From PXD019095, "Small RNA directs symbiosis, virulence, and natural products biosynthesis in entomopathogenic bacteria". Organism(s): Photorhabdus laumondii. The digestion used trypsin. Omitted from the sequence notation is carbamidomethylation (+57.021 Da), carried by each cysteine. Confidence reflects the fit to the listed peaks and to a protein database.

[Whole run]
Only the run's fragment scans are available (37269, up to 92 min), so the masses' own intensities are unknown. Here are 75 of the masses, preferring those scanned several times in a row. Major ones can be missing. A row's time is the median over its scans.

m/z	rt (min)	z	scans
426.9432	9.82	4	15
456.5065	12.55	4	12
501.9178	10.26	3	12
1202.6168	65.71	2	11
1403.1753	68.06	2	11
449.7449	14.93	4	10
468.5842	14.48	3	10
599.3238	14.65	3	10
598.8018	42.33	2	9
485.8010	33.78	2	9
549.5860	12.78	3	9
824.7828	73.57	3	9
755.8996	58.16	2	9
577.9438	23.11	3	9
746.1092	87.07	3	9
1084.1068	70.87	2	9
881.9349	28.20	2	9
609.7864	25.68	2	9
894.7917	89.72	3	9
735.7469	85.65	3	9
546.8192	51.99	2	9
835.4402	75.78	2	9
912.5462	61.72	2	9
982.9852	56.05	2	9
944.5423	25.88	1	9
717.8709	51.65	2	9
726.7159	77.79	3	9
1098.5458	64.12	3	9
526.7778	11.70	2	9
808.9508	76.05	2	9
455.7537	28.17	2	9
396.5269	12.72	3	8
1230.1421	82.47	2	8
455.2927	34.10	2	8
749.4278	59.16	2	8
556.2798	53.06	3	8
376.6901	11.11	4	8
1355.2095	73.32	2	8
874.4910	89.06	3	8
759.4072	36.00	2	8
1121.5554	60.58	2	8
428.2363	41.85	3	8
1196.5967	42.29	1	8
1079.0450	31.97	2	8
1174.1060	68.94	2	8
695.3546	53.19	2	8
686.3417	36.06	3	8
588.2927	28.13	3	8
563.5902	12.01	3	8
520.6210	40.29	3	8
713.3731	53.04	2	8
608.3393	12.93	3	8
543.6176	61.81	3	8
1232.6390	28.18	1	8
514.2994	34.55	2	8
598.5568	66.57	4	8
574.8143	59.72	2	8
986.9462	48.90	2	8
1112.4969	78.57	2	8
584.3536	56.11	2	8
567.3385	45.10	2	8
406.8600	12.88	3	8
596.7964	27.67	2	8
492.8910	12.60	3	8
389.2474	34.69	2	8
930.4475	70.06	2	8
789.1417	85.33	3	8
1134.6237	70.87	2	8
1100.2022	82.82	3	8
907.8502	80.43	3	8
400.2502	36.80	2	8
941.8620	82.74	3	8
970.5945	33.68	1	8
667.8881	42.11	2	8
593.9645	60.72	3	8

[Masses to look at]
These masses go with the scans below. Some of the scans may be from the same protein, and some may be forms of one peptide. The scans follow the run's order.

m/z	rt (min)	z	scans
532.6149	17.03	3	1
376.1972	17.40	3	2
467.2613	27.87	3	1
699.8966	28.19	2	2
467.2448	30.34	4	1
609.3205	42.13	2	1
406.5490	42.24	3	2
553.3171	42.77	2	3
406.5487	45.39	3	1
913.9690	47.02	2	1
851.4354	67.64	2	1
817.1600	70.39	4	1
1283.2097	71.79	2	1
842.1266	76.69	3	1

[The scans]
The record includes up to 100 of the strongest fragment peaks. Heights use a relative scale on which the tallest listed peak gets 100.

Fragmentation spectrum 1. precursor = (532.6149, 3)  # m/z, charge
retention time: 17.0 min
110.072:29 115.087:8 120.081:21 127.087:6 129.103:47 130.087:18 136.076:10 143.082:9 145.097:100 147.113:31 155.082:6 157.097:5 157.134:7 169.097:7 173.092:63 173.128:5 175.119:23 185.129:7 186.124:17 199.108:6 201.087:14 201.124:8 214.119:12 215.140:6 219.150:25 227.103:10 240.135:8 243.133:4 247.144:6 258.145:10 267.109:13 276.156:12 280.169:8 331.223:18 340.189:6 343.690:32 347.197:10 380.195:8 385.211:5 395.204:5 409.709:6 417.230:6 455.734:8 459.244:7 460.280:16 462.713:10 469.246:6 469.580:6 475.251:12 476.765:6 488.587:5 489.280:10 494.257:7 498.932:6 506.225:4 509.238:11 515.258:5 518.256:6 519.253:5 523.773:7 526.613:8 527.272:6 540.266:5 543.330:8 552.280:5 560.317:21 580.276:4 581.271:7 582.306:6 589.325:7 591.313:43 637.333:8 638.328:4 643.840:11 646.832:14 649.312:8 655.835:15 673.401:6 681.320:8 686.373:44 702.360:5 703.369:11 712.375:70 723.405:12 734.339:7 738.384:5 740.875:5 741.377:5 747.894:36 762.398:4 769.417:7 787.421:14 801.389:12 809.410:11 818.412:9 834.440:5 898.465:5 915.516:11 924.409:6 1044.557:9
Sequences that fit:
- TALEHEKTPELAEK (prob. 0.99)
Protein: DNA polymerase III subunit gamma/tau (dnaX, A0A6L9JMQ1)
Peak labels:
| m/z | ion |
|---|---|
| 110.072 | imm H |
| 129.103 | y1-H2O |
| 130.087 | y1-NH3 |
| 145.097 | a2 |
| 147.113 | y1 |
| 155.082 | b2-H2O |
| 157.134 | int. AL-CO |
| 173.092 | b2 |
| 185.129 | int. AL |
| 199.108 | int. TP |
| 201.087 | int. AE |
| 215.140 | int. LE-CO |
| 227.103 | int. PE |
| 243.133 | int. LE |
| 258.145 | y2-H2O |
| 267.109 | int. EH |
| 276.156 | y2 |
| 340.189 | int. PEL |
| 343.690 | y6++ |
| 347.197 | y3 |
| 380.195 | int. LEH |
| 385.211 | y7-H2O++ |
| 395.204 | int. HEK |
| 455.734 | b8++ |
| 460.280 | y4 |
| 475.251 | y12+++ |
| 498.932 | y13+++ |
| 509.238 | int. LEHE |
| 526.613 | p-H2O+++ |
| 540.266 | int. PELAE |
| 552.280 | b5 |
| 582.306 | y10-H2O++ |
| 589.325 | y5 |
| 591.313 | y10++ |
| 646.832 | y11-H2O++ |
| 655.835 | y11++ |
| 681.320 | b6 |
| 686.373 | y6 |
| 703.369 | y12-H2O++ |
| 712.375 | y12++ |
| 747.894 | y13++ |
| 769.417 | y7-H2O |
| 787.421 | y7 |
| 809.410 | b7 |
| 915.516 | y8 |
| 1044.557 | y9 |

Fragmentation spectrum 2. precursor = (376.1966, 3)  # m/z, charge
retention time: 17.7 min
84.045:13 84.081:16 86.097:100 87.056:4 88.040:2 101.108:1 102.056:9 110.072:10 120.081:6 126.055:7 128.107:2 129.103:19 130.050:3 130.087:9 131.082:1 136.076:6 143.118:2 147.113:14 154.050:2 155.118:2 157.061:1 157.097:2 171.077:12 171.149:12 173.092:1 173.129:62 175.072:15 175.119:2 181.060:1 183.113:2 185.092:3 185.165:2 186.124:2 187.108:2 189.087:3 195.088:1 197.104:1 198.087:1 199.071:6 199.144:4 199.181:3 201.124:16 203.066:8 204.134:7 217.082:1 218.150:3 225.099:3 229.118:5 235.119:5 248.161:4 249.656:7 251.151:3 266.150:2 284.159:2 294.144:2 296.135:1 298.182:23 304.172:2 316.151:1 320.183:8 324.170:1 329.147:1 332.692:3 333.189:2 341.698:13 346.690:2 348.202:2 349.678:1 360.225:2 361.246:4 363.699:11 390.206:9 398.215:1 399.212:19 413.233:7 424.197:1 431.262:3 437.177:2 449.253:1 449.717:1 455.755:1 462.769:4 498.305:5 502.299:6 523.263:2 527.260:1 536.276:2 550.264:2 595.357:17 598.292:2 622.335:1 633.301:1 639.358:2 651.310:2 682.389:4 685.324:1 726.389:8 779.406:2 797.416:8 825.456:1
Sequences that fit:
- ESIDSPHLTK (prob. 0.99)
Protein: Type II toxin-antitoxin system YhaV family toxin (GPY51_09655, A0A6L9JMX9)
Peak labels:
| m/z | ion |
|---|---|
| 84.045 | imm E-H2O |
| 84.081 | imm K-NH3 |
| 86.097 | imm L/I |
| 88.040 | imm D |
| 101.108 | imm K |
| 102.056 | a1 |
| 110.072 | imm H |
| 129.103 | y1-H2O |
| 130.087 | y1-NH3 |
| 147.113 | y1 |
| 157.097 | int. SP-CO |
| 175.072 | int. DS-CO |
| 185.092 | int. SP |
| 189.087 | a2 |
| 199.071 | b2-H2O |
| 203.066 | int. DS |
| 217.082 | b2 |
| 229.118 | int. ID |
| 235.119 | int. PH |
| 248.161 | y2 |
| 249.656 | y4++ |
| 251.151 | int. HL |
| 298.182 | y5++ |
| 304.172 | y8+++ |
| 316.151 | int. SID |
| 332.692 | y6-H2O++ |
| 333.189 | y6-NH3++ |
| 341.698 | y6++ |
| 348.202 | int. PHL |
| 361.246 | y3 |
| 390.206 | y7-H2O++ |
| 399.212 | y7++ |
| 437.177 | int. DSPH |
| 449.253 | int. PHLT |
| 455.755 | y8++ |
| 498.305 | y4 |
| 595.357 | y5 |
| 682.389 | y6 |
| 779.406 | y7-H2O |
| 797.416 | y7 |
Likely co-fragmented peptide: SLVVSHAAGVGK, charge 3, m/z 375.55; its peaks: b2 201.124, y2 204.134, y4 360.225, y5 431.262, y6 502.299, y7 639.358, y8 726.389, y9 825.456

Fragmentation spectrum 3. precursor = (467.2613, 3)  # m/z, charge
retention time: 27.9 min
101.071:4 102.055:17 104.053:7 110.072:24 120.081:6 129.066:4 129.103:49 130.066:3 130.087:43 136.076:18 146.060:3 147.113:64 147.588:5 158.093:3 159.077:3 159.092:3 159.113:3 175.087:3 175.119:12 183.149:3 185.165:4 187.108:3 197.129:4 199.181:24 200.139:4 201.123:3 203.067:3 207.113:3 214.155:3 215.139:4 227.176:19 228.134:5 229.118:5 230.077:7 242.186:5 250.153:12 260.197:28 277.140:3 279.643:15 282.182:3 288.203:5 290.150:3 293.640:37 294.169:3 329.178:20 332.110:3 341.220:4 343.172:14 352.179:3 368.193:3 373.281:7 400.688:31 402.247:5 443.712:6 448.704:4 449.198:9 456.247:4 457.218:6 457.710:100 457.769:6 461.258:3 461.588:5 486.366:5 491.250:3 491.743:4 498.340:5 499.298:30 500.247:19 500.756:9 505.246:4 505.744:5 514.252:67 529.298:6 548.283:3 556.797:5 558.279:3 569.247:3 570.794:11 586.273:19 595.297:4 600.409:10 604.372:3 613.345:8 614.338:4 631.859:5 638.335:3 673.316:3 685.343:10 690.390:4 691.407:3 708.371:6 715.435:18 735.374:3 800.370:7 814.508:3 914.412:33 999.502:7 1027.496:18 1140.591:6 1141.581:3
Sequences that fit:
- HRYEVN[+0.9840]NLLLK (prob. 0.99)
Protein: CTP synthase (pyrG, Q7N836)
Peak labels:
| m/z | ion |
|---|---|
| 102.055 | imm E |
| 110.072 | imm H |
| 129.103 | y1-H2O |
| 130.087 | y1-NH3 |
| 136.076 | imm Y |
| 147.113 | y1 |
| 147.588 | b2++ |
| 199.181 | int. LL-CO |
| 200.139 | int. NL-CO |
| 227.176 | int. LL |
| 228.134 | int. NL |
| 229.118 | b3++ |
| 230.077 | int. N[+0.9840]N |
| 242.186 | y2-H2O |
| 260.197 | y2 |
| 277.140 | b2-NH3 |
| 293.640 | b4++ |
| 294.169 | b2 |
| 341.220 | int. NLL |
| 343.172 | b5++ |
| 373.281 | y3 |
| 400.688 | b6++ |
| 448.704 | b7-H2O++ |
| 449.198 | b7-NH3++ |
| 456.247 | int. N[+0.9840]NLL |
| 457.710 | b7++ |
| 461.258 | p-H2O+++ |
| 461.588 | p-NH3+++ |
| 486.366 | y4 |
| 505.246 | b8-H2O++ |
| 505.744 | b8-NH3++ |
| 514.252 | b8++ |
| 548.283 | int. RYEV |
| 558.279 | a4 |
| 569.247 | b4-NH3 |
| 570.794 | b9++ |
| 586.273 | b4 |
| 600.409 | y5 |
| 631.859 | y10++ |
| 685.343 | b5 |
| 715.435 | y6 |
| 800.370 | b6 |
| 814.508 | y7 |
| 914.412 | b7 |
| 999.502 | a8 |
| 1027.496 | b8 |

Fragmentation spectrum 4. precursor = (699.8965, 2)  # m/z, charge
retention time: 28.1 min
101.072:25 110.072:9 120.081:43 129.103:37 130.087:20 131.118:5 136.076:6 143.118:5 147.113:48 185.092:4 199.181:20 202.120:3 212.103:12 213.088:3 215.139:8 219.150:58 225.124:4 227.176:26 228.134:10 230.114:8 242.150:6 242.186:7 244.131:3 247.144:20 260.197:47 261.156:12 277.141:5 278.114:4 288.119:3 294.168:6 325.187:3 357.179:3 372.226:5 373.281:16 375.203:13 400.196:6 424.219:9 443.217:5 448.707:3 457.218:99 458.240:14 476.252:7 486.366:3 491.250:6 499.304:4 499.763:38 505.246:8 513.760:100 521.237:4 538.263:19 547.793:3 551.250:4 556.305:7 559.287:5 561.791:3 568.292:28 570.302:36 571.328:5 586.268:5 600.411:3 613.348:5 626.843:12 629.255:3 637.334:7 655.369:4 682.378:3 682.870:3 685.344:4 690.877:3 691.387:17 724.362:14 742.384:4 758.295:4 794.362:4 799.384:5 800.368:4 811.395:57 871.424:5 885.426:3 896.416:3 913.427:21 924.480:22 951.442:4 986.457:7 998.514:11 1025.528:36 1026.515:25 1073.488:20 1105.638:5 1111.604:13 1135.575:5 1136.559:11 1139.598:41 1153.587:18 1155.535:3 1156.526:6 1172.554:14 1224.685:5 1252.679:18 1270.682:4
Against scan 3, this peptide measures about 0.98 Da lighter. Shared peaks include scan 3's b2, b4, b5, y1, y2, y3, y4 and y5. Moved by the same mass, divided by the ion's charge: that scan's b6 to 799.384, b6++ to 400.196, b7 to 913.427, b8 to 1026.515, b8++ to 513.760.
Sequences that fit:
- HRYEVNNLLLK (prob. 0.99)
Protein: CTP synthase (pyrG, Q7N836)
Peak labels:
| m/z | ion |
|---|---|
| 110.072 | imm H |
| 129.103 | y1-H2O |
| 130.087 | y1-NH3 |
| 136.076 | imm Y |
| 147.113 | y1 |
| 199.181 | int. LL-CO |
| 227.176 | int. LL |
| 228.134 | int. NL |
| 242.186 | y2-H2O |
| 260.197 | y2 |
| 277.141 | b2-NH3 |
| 294.168 | b2 |
| 373.281 | y3 |
| 400.196 | b6++ |
| 448.707 | b7-NH3++ |
| 486.366 | y4 |
| 505.246 | b8-NH3++ |
| 513.760 | b8++ |
| 561.791 | b9-NH3++ |
| 570.302 | b9++ |
| 586.268 | b4 |
| 600.411 | y5 |
| 626.843 | b10++ |
| 685.344 | b5 |
| 691.387 | p-NH3++ |
| 799.384 | b6 |
| 885.426 | a7 |
| 913.427 | b7 |
| 998.514 | a8 |
| 1026.515 | b8 |
| 1105.638 | y9 |
| 1111.604 | a9 |
| 1139.598 | b9 |
| 1224.685 | a10 |
| 1252.679 | b10 |
Likely co-fragmented peptide: FVQTISSVNYNK, charge 2, m/z 700.37; its peaks: b2 247.144, y2 261.156, b3 375.203, y3 424.219, b4 476.252, y4 538.263, y5 637.334, y6 724.362, y7 811.395, y8 924.480, y9 1025.528, y10 1153.587

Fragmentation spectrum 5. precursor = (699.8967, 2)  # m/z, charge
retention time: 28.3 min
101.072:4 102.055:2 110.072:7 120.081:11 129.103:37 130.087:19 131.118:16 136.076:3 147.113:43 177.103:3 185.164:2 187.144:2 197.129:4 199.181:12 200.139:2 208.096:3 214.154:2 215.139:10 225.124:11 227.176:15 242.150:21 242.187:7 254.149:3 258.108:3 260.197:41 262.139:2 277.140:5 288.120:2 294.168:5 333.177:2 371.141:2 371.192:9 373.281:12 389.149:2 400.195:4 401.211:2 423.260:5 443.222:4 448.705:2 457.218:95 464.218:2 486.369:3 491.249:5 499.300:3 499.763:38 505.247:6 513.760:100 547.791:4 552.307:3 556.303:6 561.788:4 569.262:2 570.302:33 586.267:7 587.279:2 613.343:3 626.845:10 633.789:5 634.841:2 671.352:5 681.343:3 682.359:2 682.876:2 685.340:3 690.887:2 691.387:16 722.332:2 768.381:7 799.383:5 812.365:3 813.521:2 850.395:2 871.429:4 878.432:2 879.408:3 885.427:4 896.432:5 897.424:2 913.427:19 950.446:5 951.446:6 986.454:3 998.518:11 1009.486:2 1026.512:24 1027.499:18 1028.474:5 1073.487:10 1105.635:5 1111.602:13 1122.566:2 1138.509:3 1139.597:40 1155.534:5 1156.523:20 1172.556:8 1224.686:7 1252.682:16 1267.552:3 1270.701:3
The same precursor as scan 4 and at about the same time. The peaks in common include that scan's b9++, b10, b10++, y1, y2, y3, y4 and y9.
Sequences that fit:
- HRYEVNNLLLK (prob. 0.99)
Protein: CTP synthase (pyrG, Q7N836)
Peak labels:
| m/z | ion |
|---|---|
| 102.055 | imm E |
| 110.072 | imm H |
| 129.103 | y1-H2O |
| 130.087 | y1-NH3 |
| 136.076 | imm Y |
| 147.113 | y1 |
| 242.187 | y2-H2O |
| 260.197 | y2 |
| 277.140 | b2-NH3 |
| 294.168 | b2 |
| 373.281 | y3 |
| 400.195 | b6++ |
| 448.705 | b7-NH3++ |
| 486.369 | y4 |
| 505.247 | b8-NH3++ |
| 513.760 | b8++ |
| 561.788 | b9-NH3++ |
| 570.302 | b9++ |
| 626.845 | b10++ |
| 685.340 | b5 |
| 690.887 | p-H2O++ |
| 691.387 | p-NH3++ |
| 799.383 | b6 |
| 813.521 | y7 |
| 885.427 | a7 |
| 913.427 | b7 |
| 998.518 | a8 |
| 1009.486 | b8-NH3 |
| 1026.512 | b8 |
| 1027.499 | b8 iso1 |
| 1105.635 | y9 |
| 1111.602 | a9 |
| 1122.566 | b9-NH3 |
| 1139.597 | b9 |
| 1224.686 | a10 |
| 1252.682 | b10 |
Likely co-fragmented peptide: ILVSDEENPNLR, charge 2, m/z 699.87; its peaks: b2 227.176, y4 499.300, y5 613.343, y7 871.429, y8 986.454, y9 1073.487, y10 1172.556

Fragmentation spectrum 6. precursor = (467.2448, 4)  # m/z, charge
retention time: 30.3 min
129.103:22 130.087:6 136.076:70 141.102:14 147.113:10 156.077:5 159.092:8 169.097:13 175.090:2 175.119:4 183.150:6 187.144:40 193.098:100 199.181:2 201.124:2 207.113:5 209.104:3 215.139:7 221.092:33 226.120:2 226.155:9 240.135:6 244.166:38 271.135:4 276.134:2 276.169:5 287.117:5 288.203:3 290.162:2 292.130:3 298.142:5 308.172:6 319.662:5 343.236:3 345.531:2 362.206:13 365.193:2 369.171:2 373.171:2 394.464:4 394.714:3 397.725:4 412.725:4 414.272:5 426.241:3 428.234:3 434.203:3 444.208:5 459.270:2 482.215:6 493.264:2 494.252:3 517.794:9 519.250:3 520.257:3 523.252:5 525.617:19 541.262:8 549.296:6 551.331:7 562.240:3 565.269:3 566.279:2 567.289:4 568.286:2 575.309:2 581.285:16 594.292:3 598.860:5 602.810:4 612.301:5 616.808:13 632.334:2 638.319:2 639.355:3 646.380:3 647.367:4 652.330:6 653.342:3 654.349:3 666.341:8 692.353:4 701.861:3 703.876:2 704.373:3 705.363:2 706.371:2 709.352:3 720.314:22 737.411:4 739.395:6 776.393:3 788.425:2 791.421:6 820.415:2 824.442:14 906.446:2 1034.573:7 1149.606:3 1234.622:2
Sequences that fit:
- GYAPAEKDPISWHAVPK (prob. 0.99)
Protein: 1-deoxy-D-xylulose-5-phosphate synthase (dxs, Q7N0J7)
Peak labels:
| m/z | ion |
|---|---|
| 129.103 | y1-H2O |
| 130.087 | y1-NH3 |
| 136.076 | imm Y |
| 141.102 | int. AP-CO |
| 147.113 | y1 |
| 159.092 | imm W |
| 169.097 | int. AP |
| 193.098 | a2 |
| 201.124 | int. IS |
| 209.104 | int. HA |
| 221.092 | b2 |
| 226.155 | y2-H2O |
| 240.135 | int. APA |
| 244.166 | y2 |
| 276.169 | y5++ |
| 292.130 | b3 |
| 298.142 | int. PAE |
| 308.172 | int. HAV |
| 343.236 | y3 |
| 345.531 | y9+++ |
| 373.171 | int. EKD |
| 394.464 | y14++++ |
| 394.714 | y14++++ iso1 |
| 412.725 | y7++ |
| 414.272 | y4 |
| 426.241 | int. PAEK |
| 444.208 | int. AEKD |
| 482.215 | int. SWHA |
| 493.264 | y13+++ |
| 494.252 | int. WHAV |
| 517.794 | y9++ |
| 525.617 | y14+++ |
| 541.262 | int. PAEKD |
| 549.296 | y15+++ |
| 551.331 | y5 |
| 575.309 | y10++ |
| 638.319 | int. PAEKDP |
| 639.355 | y11++ |
| 692.353 | int. PISWHA |
| 703.876 | y12++ |
| 704.373 | y12++ iso1 |
| 737.411 | y6 |
| 739.395 | y13++ |
| 824.442 | y7 |
| 1034.573 | y9 |
| 1149.606 | y10 |

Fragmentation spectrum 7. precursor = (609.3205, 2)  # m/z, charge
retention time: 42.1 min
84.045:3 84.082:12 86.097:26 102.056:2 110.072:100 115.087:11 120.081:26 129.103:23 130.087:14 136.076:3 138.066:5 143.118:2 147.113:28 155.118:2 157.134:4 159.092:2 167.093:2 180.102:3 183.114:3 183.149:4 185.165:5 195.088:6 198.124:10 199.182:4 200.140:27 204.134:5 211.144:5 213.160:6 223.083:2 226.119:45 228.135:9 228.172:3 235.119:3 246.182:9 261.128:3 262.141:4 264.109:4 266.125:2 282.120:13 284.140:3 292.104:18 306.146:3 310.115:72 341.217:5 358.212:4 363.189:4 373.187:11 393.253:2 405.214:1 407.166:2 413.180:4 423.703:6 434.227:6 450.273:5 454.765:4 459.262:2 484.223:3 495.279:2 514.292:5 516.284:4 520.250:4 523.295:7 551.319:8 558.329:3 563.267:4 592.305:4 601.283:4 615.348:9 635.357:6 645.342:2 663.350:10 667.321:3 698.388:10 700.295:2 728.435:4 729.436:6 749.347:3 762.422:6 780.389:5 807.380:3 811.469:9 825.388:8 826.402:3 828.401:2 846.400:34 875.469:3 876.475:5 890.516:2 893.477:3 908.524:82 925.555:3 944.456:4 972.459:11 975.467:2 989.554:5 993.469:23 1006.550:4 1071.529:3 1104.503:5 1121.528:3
Sequences that fit:
- DGHPLFTGFVK (prob. 0.99)
Protein: CTP synthase (pyrG, Q7N836)
Peak labels:
| m/z | ion |
|---|---|
| 84.082 | imm K-NH3 |
| 86.097 | imm L/I |
| 110.072 | imm H |
| 120.081 | imm F |
| 129.103 | y1-H2O |
| 130.087 | y1-NH3 |
| 147.113 | y1 |
| 167.093 | int. GH-CO |
| 183.149 | int. PL-CO |
| 195.088 | int. GH |
| 211.144 | int. PL |
| 228.172 | y2-H2O |
| 235.119 | int. HP |
| 246.182 | y2 |
| 282.120 | a3 |
| 292.104 | b3-H2O |
| 306.146 | int. FTG |
| 310.115 | b3 |
| 358.212 | int. PLF |
| 393.253 | y3 |
| 405.214 | int. TGFV |
| 407.166 | b4 |
| 450.273 | y4 |
| 454.765 | y8++ |
| 459.262 | int. PLFT |
| 495.279 | int. HPLF |
| 514.292 | y9-H2O++ |
| 516.284 | int. PLFTG |
| 520.250 | b5 |
| 523.295 | y9++ |
| 551.319 | y5 |
| 663.350 | int. PLFTGF |
| 667.321 | b6 |
| 698.388 | y6 |
| 807.380 | b8-H2O |
| 811.469 | y7 |
| 825.388 | b8 |
| 826.402 | b8 iso1 |
| 890.516 | y8-H2O |
| 908.524 | y8 |
| 944.456 | a9 |
| 972.459 | b9 |
| 1071.529 | b10 |

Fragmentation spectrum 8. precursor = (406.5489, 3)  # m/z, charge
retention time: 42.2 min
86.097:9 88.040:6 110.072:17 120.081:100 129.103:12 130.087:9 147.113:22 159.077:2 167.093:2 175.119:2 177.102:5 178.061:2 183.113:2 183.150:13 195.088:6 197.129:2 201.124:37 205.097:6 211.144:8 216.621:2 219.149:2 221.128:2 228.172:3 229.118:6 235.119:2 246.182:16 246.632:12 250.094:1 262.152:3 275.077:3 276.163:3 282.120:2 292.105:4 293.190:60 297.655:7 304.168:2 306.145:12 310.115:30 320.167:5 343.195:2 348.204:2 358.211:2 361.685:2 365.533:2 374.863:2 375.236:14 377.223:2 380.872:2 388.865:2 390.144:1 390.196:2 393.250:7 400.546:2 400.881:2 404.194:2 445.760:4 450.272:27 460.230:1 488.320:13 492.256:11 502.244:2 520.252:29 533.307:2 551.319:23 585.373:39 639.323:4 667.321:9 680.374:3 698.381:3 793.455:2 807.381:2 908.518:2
The same neutral mass as scan 7, in a different charge state and at about the same time. Shared peaks include that scan's b6, y1, y2, y3, y4, y5, y6 and y8.
Sequences that fit:
- DGHPLFTGFVK (prob. 0.99)
Protein: CTP synthase (pyrG, Q7N836)
Peak labels:
| m/z | ion |
|---|---|
| 86.097 | imm L/I |
| 88.040 | a1 |
| 110.072 | imm H |
| 120.081 | imm F |
| 129.103 | y1-H2O |
| 130.087 | y1-NH3 |
| 147.113 | y1 |
| 159.077 | int. TG |
| 167.093 | int. GH-CO |
| 177.102 | int. GF-CO |
| 183.150 | int. PL-CO |
| 195.088 | int. GH |
| 197.129 | y3++ |
| 205.097 | int. GF |
| 211.144 | int. PL |
| 228.172 | y2-H2O |
| 235.119 | int. HP |
| 246.182 | y2 |
| 276.163 | y5++ |
| 282.120 | a3 |
| 292.105 | b3-H2O |
| 304.168 | int. GFV |
| 306.145 | int. FTG |
| 310.115 | b3 |
| 348.204 | int. HPL |
| 358.211 | int. PLF |
| 375.236 | y3-H2O |
| 393.250 | y3 |
| 400.546 | p-H2O+++ |
| 400.881 | p-H2O+++ iso1 |
| 404.194 | b8-H2O++ |
| 445.760 | y8-H2O++ |
| 450.272 | y4 |
| 492.256 | a5 |
| 502.244 | b5-H2O |
| 520.252 | b5 |
| 533.307 | y5-H2O |
| 551.319 | y5 |
| 639.323 | a6 |
| 667.321 | b6 |
| 680.374 | y6-H2O |
| 698.381 | y6 |
| 793.455 | y7-H2O |
| 807.381 | b8-H2O |
| 908.518 | y8 |

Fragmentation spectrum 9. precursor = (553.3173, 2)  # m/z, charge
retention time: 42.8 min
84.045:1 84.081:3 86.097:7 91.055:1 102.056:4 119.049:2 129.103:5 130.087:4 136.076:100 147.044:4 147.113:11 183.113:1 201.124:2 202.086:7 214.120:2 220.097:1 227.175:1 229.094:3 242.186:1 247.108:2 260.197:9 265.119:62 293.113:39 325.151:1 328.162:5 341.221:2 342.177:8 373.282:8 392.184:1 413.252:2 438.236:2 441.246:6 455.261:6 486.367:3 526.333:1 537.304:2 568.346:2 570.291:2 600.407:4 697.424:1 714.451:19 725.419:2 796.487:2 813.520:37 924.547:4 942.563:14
Against scan 4, this peptide measures about 293.16 Da lighter. The peaks in common include that scan's y1, y2, y3, y4 and y5. Shifted by that mass: scan 4's b4 to 293.113 (b2 here), b5 to 392.184 (b3 here).
Sequences that fit:
- YEVNNLLLK (prob. 0.99)
Protein: CTP synthase (pyrG, Q7N836)
Peak labels:
| m/z | ion |
|---|---|
| 84.045 | imm E-H2O |
| 84.081 | imm K-NH3 |
| 86.097 | imm L/I |
| 102.056 | imm E |
| 129.103 | y1-H2O |
| 130.087 | y1-NH3 |
| 136.076 | imm Y |
| 147.113 | y1 |
| 214.120 | int. VN |
| 227.175 | int. LL |
| 229.094 | int. NN |
| 242.186 | y2-H2O |
| 260.197 | y2 |
| 265.119 | a2 |
| 293.113 | b2 |
| 328.162 | int. VNN |
| 341.221 | int. NLL |
| 342.177 | int. NNL |
| 373.282 | y3 |
| 392.184 | b3 |
| 441.246 | int. VNNL |
| 455.261 | int. NNLL |
| 486.367 | y4 |
| 600.407 | y5 |
| 697.424 | y6-NH3 |
| 714.451 | y6 |
| 796.487 | y7-NH3 |
| 813.520 | y7 |
| 924.547 | y8-H2O |
| 942.563 | y8 |

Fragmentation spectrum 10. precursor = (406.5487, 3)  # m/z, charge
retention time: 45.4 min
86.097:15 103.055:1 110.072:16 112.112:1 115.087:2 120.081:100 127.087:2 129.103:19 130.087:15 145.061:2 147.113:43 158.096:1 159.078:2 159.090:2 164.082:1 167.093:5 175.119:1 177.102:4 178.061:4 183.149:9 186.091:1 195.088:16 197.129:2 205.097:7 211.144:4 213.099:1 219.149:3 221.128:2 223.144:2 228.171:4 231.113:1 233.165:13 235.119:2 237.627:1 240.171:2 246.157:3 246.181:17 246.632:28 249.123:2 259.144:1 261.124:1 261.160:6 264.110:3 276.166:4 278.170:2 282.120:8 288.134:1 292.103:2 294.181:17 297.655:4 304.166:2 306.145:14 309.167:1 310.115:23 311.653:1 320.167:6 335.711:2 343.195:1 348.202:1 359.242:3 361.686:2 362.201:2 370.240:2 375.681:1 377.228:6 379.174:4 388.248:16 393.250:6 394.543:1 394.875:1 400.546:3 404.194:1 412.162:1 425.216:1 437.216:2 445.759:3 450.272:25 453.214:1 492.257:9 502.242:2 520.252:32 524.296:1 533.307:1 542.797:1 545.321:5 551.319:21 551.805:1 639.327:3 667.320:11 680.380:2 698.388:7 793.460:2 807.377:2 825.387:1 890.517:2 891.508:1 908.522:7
Same precursor as scan 8, but 3 min later. Shared peaks include scan 8's y2, y3, y3++, y4, y5, y5++, y6 and y8.
Sequences that fit:
- DGHPLFTGFVK (prob. 0.99)
Protein: CTP synthase (pyrG, Q7N836)
Peak labels:
| m/z | ion |
|---|---|
| 86.097 | imm L/I |
| 110.072 | imm H |
| 120.081 | imm F |
| 129.103 | y1-H2O |
| 130.087 | y1-NH3 |
| 145.061 | a2 |
| 147.113 | y1 |
| 159.078 | int. TG |
| 167.093 | int. GH-CO |
| 177.102 | int. GF-CO |
| 183.149 | int. PL-CO |
| 195.088 | int. GH |
| 197.129 | y3++ |
| 205.097 | int. GF |
| 211.144 | int. PL |
| 221.128 | int. FT-CO |
| 228.171 | y2-H2O |
| 231.113 | int. FT-H2O |
| 233.165 | int. LF-CO |
| 235.119 | int. HP |
| 246.181 | y2 |
| 249.123 | int. FT |
| 261.160 | int. LF |
| 276.166 | y5++ |
| 282.120 | a3 |
| 288.134 | int. FTG-H2O |
| 292.103 | b3-H2O |
| 304.166 | int. GFV |
| 306.145 | int. FTG |
| 310.115 | b3 |
| 348.202 | int. HPL |
| 375.681 | b7-H2O++ |
| 393.250 | y3 |
| 400.546 | p-H2O+++ |
| 404.194 | b8-H2O++ |
| 445.759 | y8-H2O++ |
| 450.272 | y4 |
| 453.214 | int. FTGF |
| 492.257 | a5 |
| 502.242 | b5-H2O |
| 520.252 | b5 |
| 533.307 | y5-H2O |
| 542.797 | y10-H2O++ |
| 551.319 | y5 |
| 551.805 | y10++ |
| 639.327 | a6 |
| 667.320 | b6 |
| 680.380 | y6-H2O |
| 698.388 | y6 |
| 793.460 | y7-H2O |
| 807.377 | b8-H2O |
| 825.387 | b8 |
| 890.517 | y8-H2O |
| 891.508 | y8-H2O iso1 |
| 908.522 | y8 |

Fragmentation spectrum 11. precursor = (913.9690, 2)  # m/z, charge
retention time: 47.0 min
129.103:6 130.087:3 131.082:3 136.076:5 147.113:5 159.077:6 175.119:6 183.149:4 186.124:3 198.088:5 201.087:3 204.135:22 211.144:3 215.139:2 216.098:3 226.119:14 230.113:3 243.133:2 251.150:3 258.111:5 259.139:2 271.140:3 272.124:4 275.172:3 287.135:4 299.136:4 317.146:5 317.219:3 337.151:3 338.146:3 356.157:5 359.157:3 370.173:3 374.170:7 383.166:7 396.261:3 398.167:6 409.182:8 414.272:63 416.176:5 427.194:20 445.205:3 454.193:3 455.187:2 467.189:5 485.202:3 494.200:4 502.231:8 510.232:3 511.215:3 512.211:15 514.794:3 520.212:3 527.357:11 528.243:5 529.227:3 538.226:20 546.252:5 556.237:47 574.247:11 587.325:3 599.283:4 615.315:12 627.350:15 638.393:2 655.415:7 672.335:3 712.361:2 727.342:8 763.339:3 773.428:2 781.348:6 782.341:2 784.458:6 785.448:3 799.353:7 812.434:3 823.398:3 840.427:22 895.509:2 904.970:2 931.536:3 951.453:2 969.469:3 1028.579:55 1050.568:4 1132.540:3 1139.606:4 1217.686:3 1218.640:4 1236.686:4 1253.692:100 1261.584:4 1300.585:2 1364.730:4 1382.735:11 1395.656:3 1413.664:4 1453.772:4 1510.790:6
Sequences that fit:
- GTGTGAEPQPFEQLPIGK (prob. 0.99)
Protein: 1-deoxy-D-xylulose-5-phosphate synthase (dxs, Q7N0J7)
Peak labels:
| m/z | ion |
|---|---|
| 129.103 | y1-H2O |
| 130.087 | y1-NH3 |
| 131.082 | a2 |
| 147.113 | y1 |
| 159.077 | b2 |
| 183.149 | int. LP-CO |
| 186.124 | y2-H2O |
| 198.088 | b3-H2O |
| 201.087 | int. AE |
| 204.135 | y2 |
| 211.144 | int. LP |
| 216.098 | b3 |
| 226.119 | int. PQ |
| 230.113 | int. TGA |
| 258.111 | int. EQ |
| 287.135 | int. GTGA |
| 299.136 | b4-H2O |
| 317.146 | b4 |
| 317.219 | y3 |
| 356.157 | b5-H2O |
| 359.157 | int. TGAE |
| 374.170 | b5 |
| 396.261 | y4-H2O |
| 414.272 | y4 |
| 427.194 | b6-H2O |
| 445.205 | b6 |
| 502.231 | int. QPFE |
| 514.794 | y9++ |
| 527.357 | y5 |
| 546.252 | a7 |
| 556.237 | b7-H2O |
| 574.247 | b7 |
| 599.283 | int. PQPFE |
| 615.315 | int. PFEQL |
| 627.350 | y11++ |
| 638.393 | y6-NH3 |
| 655.415 | y6 |
| 712.361 | int. PFEQLP |
| 727.342 | int. PQPFEQ |
| 781.348 | b9-H2O |
| 782.341 | b9-H2O iso1 |
| 784.458 | y7 |
| 785.448 | y7 iso1 |
| 799.353 | b9 |
| 904.970 | p-H2O++ |
| 1028.579 | y9 |
| 1139.606 | y10-NH3 |
| 1253.692 | y11 |
| 1300.585 | b13 |
| 1364.730 | y12-H2O |
| 1382.735 | y12 |
| 1395.656 | b14-H2O |
| 1413.664 | b14 |
| 1453.772 | y13 |
| 1510.790 | y14 |

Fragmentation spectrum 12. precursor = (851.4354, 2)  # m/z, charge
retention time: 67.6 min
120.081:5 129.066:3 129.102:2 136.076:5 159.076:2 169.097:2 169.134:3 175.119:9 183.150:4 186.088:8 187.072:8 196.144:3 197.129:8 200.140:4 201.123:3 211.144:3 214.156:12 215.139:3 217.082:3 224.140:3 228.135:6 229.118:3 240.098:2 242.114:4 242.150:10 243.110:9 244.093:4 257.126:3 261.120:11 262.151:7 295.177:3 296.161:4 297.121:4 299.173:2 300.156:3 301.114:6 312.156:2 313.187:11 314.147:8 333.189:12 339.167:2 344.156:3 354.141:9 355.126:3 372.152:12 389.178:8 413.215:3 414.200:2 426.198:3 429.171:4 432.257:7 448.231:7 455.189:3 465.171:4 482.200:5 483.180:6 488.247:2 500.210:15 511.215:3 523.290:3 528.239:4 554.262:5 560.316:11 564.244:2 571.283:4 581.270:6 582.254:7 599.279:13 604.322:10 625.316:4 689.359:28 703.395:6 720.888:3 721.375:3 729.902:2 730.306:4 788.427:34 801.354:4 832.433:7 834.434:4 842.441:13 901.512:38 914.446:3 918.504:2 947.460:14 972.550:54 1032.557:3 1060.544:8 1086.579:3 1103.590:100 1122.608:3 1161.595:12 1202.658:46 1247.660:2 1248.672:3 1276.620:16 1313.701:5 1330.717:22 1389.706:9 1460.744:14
Sequences that fit:
- ADGQQVMALVEQVASR (prob. 0.99)
Protein: DNA polymerase III subunit gamma/tau (dnaX, A0A6L9JMQ1)
Peak labels:
| m/z | ion |
|---|---|
| 159.076 | a2 |
| 175.119 | y1 |
| 186.088 | int. GQ |
| 187.072 | b2 |
| 200.140 | int. QV-CO |
| 201.123 | int. VE-CO |
| 228.135 | int. QV |
| 229.118 | int. VE |
| 244.093 | b3 |
| 257.126 | int. QQ |
| 262.151 | y2 |
| 299.173 | int. QVA |
| 301.114 | int. DGQ |
| 314.147 | int. GQQ |
| 333.189 | y3 |
| 344.156 | a4 |
| 354.141 | b4-H2O |
| 355.126 | b4-NH3 |
| 372.152 | b4 |
| 413.215 | int. GQQV |
| 429.171 | int. DGQQ |
| 432.257 | y4 |
| 482.200 | b5-H2O |
| 483.180 | b5-NH3 |
| 500.210 | b5 |
| 560.316 | y5 |
| 571.283 | a6 |
| 581.270 | b6-H2O |
| 582.254 | b6-NH3 |
| 599.279 | b6 |
| 689.359 | y6 |
| 720.888 | y13-H2O++ |
| 721.375 | y13-NH3++ |
| 788.427 | y7 |
| 801.354 | b8 |
| 901.512 | y8 |
| 914.446 | b9 |
| 972.550 | y9 |
| 1103.590 | y10 |
| 1202.658 | y11 |
| 1313.701 | y12-NH3 |
| 1330.717 | y12 |

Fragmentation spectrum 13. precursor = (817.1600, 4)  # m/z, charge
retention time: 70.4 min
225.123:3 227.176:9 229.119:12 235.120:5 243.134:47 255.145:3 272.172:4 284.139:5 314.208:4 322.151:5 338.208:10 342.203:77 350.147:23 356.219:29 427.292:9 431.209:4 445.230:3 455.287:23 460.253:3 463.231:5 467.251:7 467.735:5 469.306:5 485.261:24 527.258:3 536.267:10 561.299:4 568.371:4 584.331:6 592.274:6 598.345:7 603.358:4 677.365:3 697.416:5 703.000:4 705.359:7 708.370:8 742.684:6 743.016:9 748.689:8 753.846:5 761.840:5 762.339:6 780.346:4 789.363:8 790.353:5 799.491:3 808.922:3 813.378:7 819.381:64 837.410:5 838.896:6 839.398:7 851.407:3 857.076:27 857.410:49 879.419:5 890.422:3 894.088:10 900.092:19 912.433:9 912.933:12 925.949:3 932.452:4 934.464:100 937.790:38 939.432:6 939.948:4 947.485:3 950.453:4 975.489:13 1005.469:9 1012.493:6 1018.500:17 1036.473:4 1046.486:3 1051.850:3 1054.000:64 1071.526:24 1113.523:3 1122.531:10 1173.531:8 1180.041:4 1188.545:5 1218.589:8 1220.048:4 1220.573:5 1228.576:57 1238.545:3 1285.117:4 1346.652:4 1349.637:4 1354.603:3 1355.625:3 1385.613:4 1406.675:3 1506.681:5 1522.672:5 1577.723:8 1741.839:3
Sequences that fit:
- LVEIIEIPDHPWFVACQFHPEFTSTPR (prob. 0.99)
Protein: CTP synthase (pyrG, Q7N836)
Peak labels:
| m/z | ion |
|---|---|
| 225.123 | int. EI-H2O |
| 227.176 | int. II |
| 229.119 | int. VE |
| 235.120 | int. HP |
| 243.134 | int. EI |
| 255.145 | y2-NH3 |
| 272.172 | y2 |
| 284.139 | int. PW |
| 314.208 | a3 |
| 338.208 | int. EII-H2O |
| 342.203 | b3 |
| 350.147 | int. PDH |
| 356.219 | int. EII |
| 427.292 | a4 |
| 431.209 | int. PWF |
| 455.287 | b4 |
| 460.253 | y4 |
| 463.231 | int. IPDH |
| 467.735 | y8++ |
| 469.306 | int. IIEI |
| 485.261 | int. EIIE |
| 527.258 | y9-H2O++ |
| 536.267 | y9++ |
| 561.299 | y5 |
| 568.371 | b5 |
| 697.416 | b6 |
| 703.000 | y17+++ |
| 708.370 | y6 |
| 748.689 | y18+++ |
| 753.846 | y12++ |
| 780.346 | int. PDHPWF |
| 789.363 | y13++ |
| 819.381 | y20+++ |
| 837.410 | y7 |
| 838.896 | y14++ |
| 839.398 | y14++ iso1 |
| 857.076 | y21+++ |
| 857.410 | y21+++ iso1 |
| 900.092 | y22+++ |
| 912.433 | y15++ |
| 912.933 | y15++ iso1 |
| 934.464 | y8 |
| 937.790 | y23+++ |
| 975.489 | y24+++ |
| 1005.469 | y16++ |
| 1018.500 | y25+++ |
| 1054.000 | y17++ |
| 1071.526 | y9 |
| 1113.523 | y18-H2O++ |
| 1122.531 | y18++ |
| 1180.041 | y19++ |
| 1218.589 | y10 |
| 1220.048 | y20-NH3++ |
| 1228.576 | y20++ |
| 1285.117 | y21++ |
| 1346.652 | y11 |
| 1349.637 | y22++ |
| 1506.681 | y12 |
| 1577.723 | y13 |

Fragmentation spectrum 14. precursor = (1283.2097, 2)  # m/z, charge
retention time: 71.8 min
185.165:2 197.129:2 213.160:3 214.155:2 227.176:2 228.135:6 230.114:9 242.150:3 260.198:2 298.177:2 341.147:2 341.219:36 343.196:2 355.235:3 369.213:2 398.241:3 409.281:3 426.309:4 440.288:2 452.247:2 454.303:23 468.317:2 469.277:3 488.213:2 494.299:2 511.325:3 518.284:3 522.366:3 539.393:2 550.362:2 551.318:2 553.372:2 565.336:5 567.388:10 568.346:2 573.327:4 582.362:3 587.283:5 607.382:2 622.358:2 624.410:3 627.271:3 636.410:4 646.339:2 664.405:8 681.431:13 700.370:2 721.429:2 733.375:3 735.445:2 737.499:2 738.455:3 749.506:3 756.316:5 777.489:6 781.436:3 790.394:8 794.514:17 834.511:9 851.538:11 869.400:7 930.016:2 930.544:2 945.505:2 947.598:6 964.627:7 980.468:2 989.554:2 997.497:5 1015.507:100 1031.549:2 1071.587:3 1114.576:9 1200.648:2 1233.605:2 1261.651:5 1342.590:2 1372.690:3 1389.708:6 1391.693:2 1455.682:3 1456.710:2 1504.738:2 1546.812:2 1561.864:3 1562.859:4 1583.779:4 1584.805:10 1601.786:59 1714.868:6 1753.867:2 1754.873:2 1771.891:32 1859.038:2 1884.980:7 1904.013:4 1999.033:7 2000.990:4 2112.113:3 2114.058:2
Sequences that fit:
- LVQILNIGLPDQFVPQGSQEEIK (prob. 0.90)
Protein: 1-deoxy-D-xylulose-5-phosphate synthase (dxs, Q7N0J7)
Peak labels:
| m/z | ion |
|---|---|
| 185.165 | a2 |
| 197.129 | int. VP |
| 213.160 | b2 |
| 214.155 | int. QI-CO |
| 227.176 | int. IL |
| 228.135 | int. VQ |
| 242.150 | int. QI |
| 260.198 | y2 |
| 341.147 | int. PDQ |
| 341.219 | b3 |
| 355.235 | int. QIL |
| 398.241 | int. LNIG |
| 426.309 | a4 |
| 454.303 | b4 |
| 469.277 | int. QILN |
| 488.213 | int. PDQF |
| 518.284 | y4 |
| 539.393 | a5 |
| 550.362 | b5-NH3 |
| 567.388 | b5 |
| 587.283 | int. PDQFV |
| 627.271 | int. PQGSQE |
| 646.339 | y5 |
| 664.405 | b6-NH3 |
| 681.431 | b6 |
| 733.375 | y6 |
| 777.489 | b7-NH3 |
| 790.394 | y7 |
| 794.514 | b7 |
| 834.511 | b8-NH3 |
| 851.538 | b8 |
| 947.598 | b9-NH3 |
| 964.627 | b9 |
| 997.497 | y9-H2O |
| 1015.507 | y9 |
| 1114.576 | y10 |
| 1261.651 | y11 |
| 1372.690 | y12-NH3 |
| 1389.708 | y12 |
| 1504.738 | y13 |
| 1583.779 | y14-H2O |
| 1601.786 | y14 |
| 1714.868 | y15 |
| 1753.867 | y16-H2O |
| 1754.873 | y16-NH3 |
| 1771.891 | y16 |
| 1884.980 | y17 |
| 1999.033 | y18 |
| 2112.113 | y19 |

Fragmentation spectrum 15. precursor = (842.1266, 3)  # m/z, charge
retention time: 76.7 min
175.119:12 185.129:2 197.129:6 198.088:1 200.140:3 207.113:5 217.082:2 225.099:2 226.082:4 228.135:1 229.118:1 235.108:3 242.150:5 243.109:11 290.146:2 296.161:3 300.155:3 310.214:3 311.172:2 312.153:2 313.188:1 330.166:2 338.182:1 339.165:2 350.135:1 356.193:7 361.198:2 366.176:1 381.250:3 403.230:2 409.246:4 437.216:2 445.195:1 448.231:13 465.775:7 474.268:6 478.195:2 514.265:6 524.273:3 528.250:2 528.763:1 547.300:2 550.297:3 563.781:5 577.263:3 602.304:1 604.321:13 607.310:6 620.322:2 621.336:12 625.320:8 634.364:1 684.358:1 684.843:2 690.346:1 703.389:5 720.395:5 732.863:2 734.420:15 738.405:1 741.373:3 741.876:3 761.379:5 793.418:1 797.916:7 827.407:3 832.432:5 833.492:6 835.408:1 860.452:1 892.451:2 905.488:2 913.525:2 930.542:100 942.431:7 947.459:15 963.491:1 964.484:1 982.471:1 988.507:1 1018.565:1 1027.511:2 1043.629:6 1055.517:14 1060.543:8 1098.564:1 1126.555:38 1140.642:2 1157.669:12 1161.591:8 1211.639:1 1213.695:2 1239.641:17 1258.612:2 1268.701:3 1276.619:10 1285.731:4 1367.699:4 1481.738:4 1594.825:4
Sequences that fit:
- AYDQVIHDIAIQNLPVLFAIDR (prob. 0.99)
Protein: 1-deoxy-D-xylulose-5-phosphate synthase (dxs, Q7N0J7)
Peak labels:
| m/z | ion |
|---|---|
| 175.119 | y1 |
| 185.129 | int. IA |
| 197.129 | int. PV |
| 200.140 | int. QV-CO |
| 207.113 | a2 |
| 228.135 | int. QV |
| 229.118 | int. DI |
| 235.108 | b2 |
| 242.150 | int. IQ |
| 243.109 | int. QN |
| 290.146 | y2 |
| 300.155 | int. DIA |
| 310.214 | int. LPV |
| 311.172 | y5++ |
| 313.188 | int. AIQ |
| 350.135 | b3 |
| 356.193 | int. IQN |
| 366.176 | int. IHD |
| 403.230 | y3 |
| 437.216 | int. HDIA |
| 465.775 | y8++ |
| 474.268 | y4 |
| 478.195 | b4 |
| 563.781 | b10++ |
| 577.263 | b5 |
| 620.322 | b11++ |
| 621.336 | y5 |
| 634.364 | y11-H2O++ |
| 684.358 | b12++ |
| 690.346 | b6 |
| 732.863 | b13-NH3++ |
| 734.420 | y6 |
| 741.373 | b13++ |
| 741.876 | b13++ iso1 |
| 797.916 | b14++ |
| 827.407 | b7 |
| 833.492 | y7 |
| 930.542 | y8 |
| 942.431 | b8 |
| 1027.511 | a9 |
| 1043.629 | y9 |
| 1055.517 | b9 |
| 1098.564 | a10 |
| 1126.555 | b10 |
| 1140.642 | y10-NH3 |
| 1157.669 | y10 |
| 1211.639 | a11 |
| 1239.641 | b11 |
| 1268.701 | y11-NH3 |
| 1285.731 | y11 |
| 1367.699 | b12 |
| 1481.738 | b13 |
| 1594.825 | b14 |

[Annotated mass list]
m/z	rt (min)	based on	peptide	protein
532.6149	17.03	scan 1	TALEHEKTPELAEK	dnaX
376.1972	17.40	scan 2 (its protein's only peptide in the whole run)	ESIDSPHLTK	Type II toxin-antitoxin system YhaV family toxin (A0A6L9JMX9) (rests on one peptide)
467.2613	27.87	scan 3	HRYEVN[+0.9840]NLLLK	pyrG
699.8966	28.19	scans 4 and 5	HRYEVNNLLLK	pyrG
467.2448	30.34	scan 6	GYAPAEKDPISWHAVPK	dxs
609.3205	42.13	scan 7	DGHPLFTGFVK	pyrG
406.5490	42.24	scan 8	DGHPLFTGFVK	pyrG
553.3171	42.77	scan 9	YEVNNLLLK	pyrG
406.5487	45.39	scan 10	DGHPLFTGFVK	pyrG
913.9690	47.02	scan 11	GTGTGAEPQPFEQLPIGK	dxs
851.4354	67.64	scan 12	ADGQQVMALVEQVASR	dnaX
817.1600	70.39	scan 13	LVEIIEIPDHPWFVACQFHPEFTSTPR	pyrG
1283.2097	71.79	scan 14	LVQILNIGLPDQFVPQGSQEEIK	dxs
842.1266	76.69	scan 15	AYDQVIHDIAIQNLPVLFAIDR	dxs

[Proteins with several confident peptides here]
- Scans 1 and 12: 2 peptides of DNA polymerase III subunit gamma/tau (dnaX, A0A6L9JMQ1). These scans cover residues 259-274 and 513-526 of its 658 residues.
- Scans 3, 4, 5, 7, 8, 9, 10 and 13: 4 peptides of CTP synthase (pyrG, Q7N836). These scans cover residues 469-479 and 497-534 of its 545 residues.
- Scans 6, 11, 14 and 15: 4 peptides of 1-deoxy-D-xylulose-5-phosphate synthase (dxs, Q7N0J7). These scans cover residues 287-303, 399-420, 479-496 and 579-601 of its 621 residues.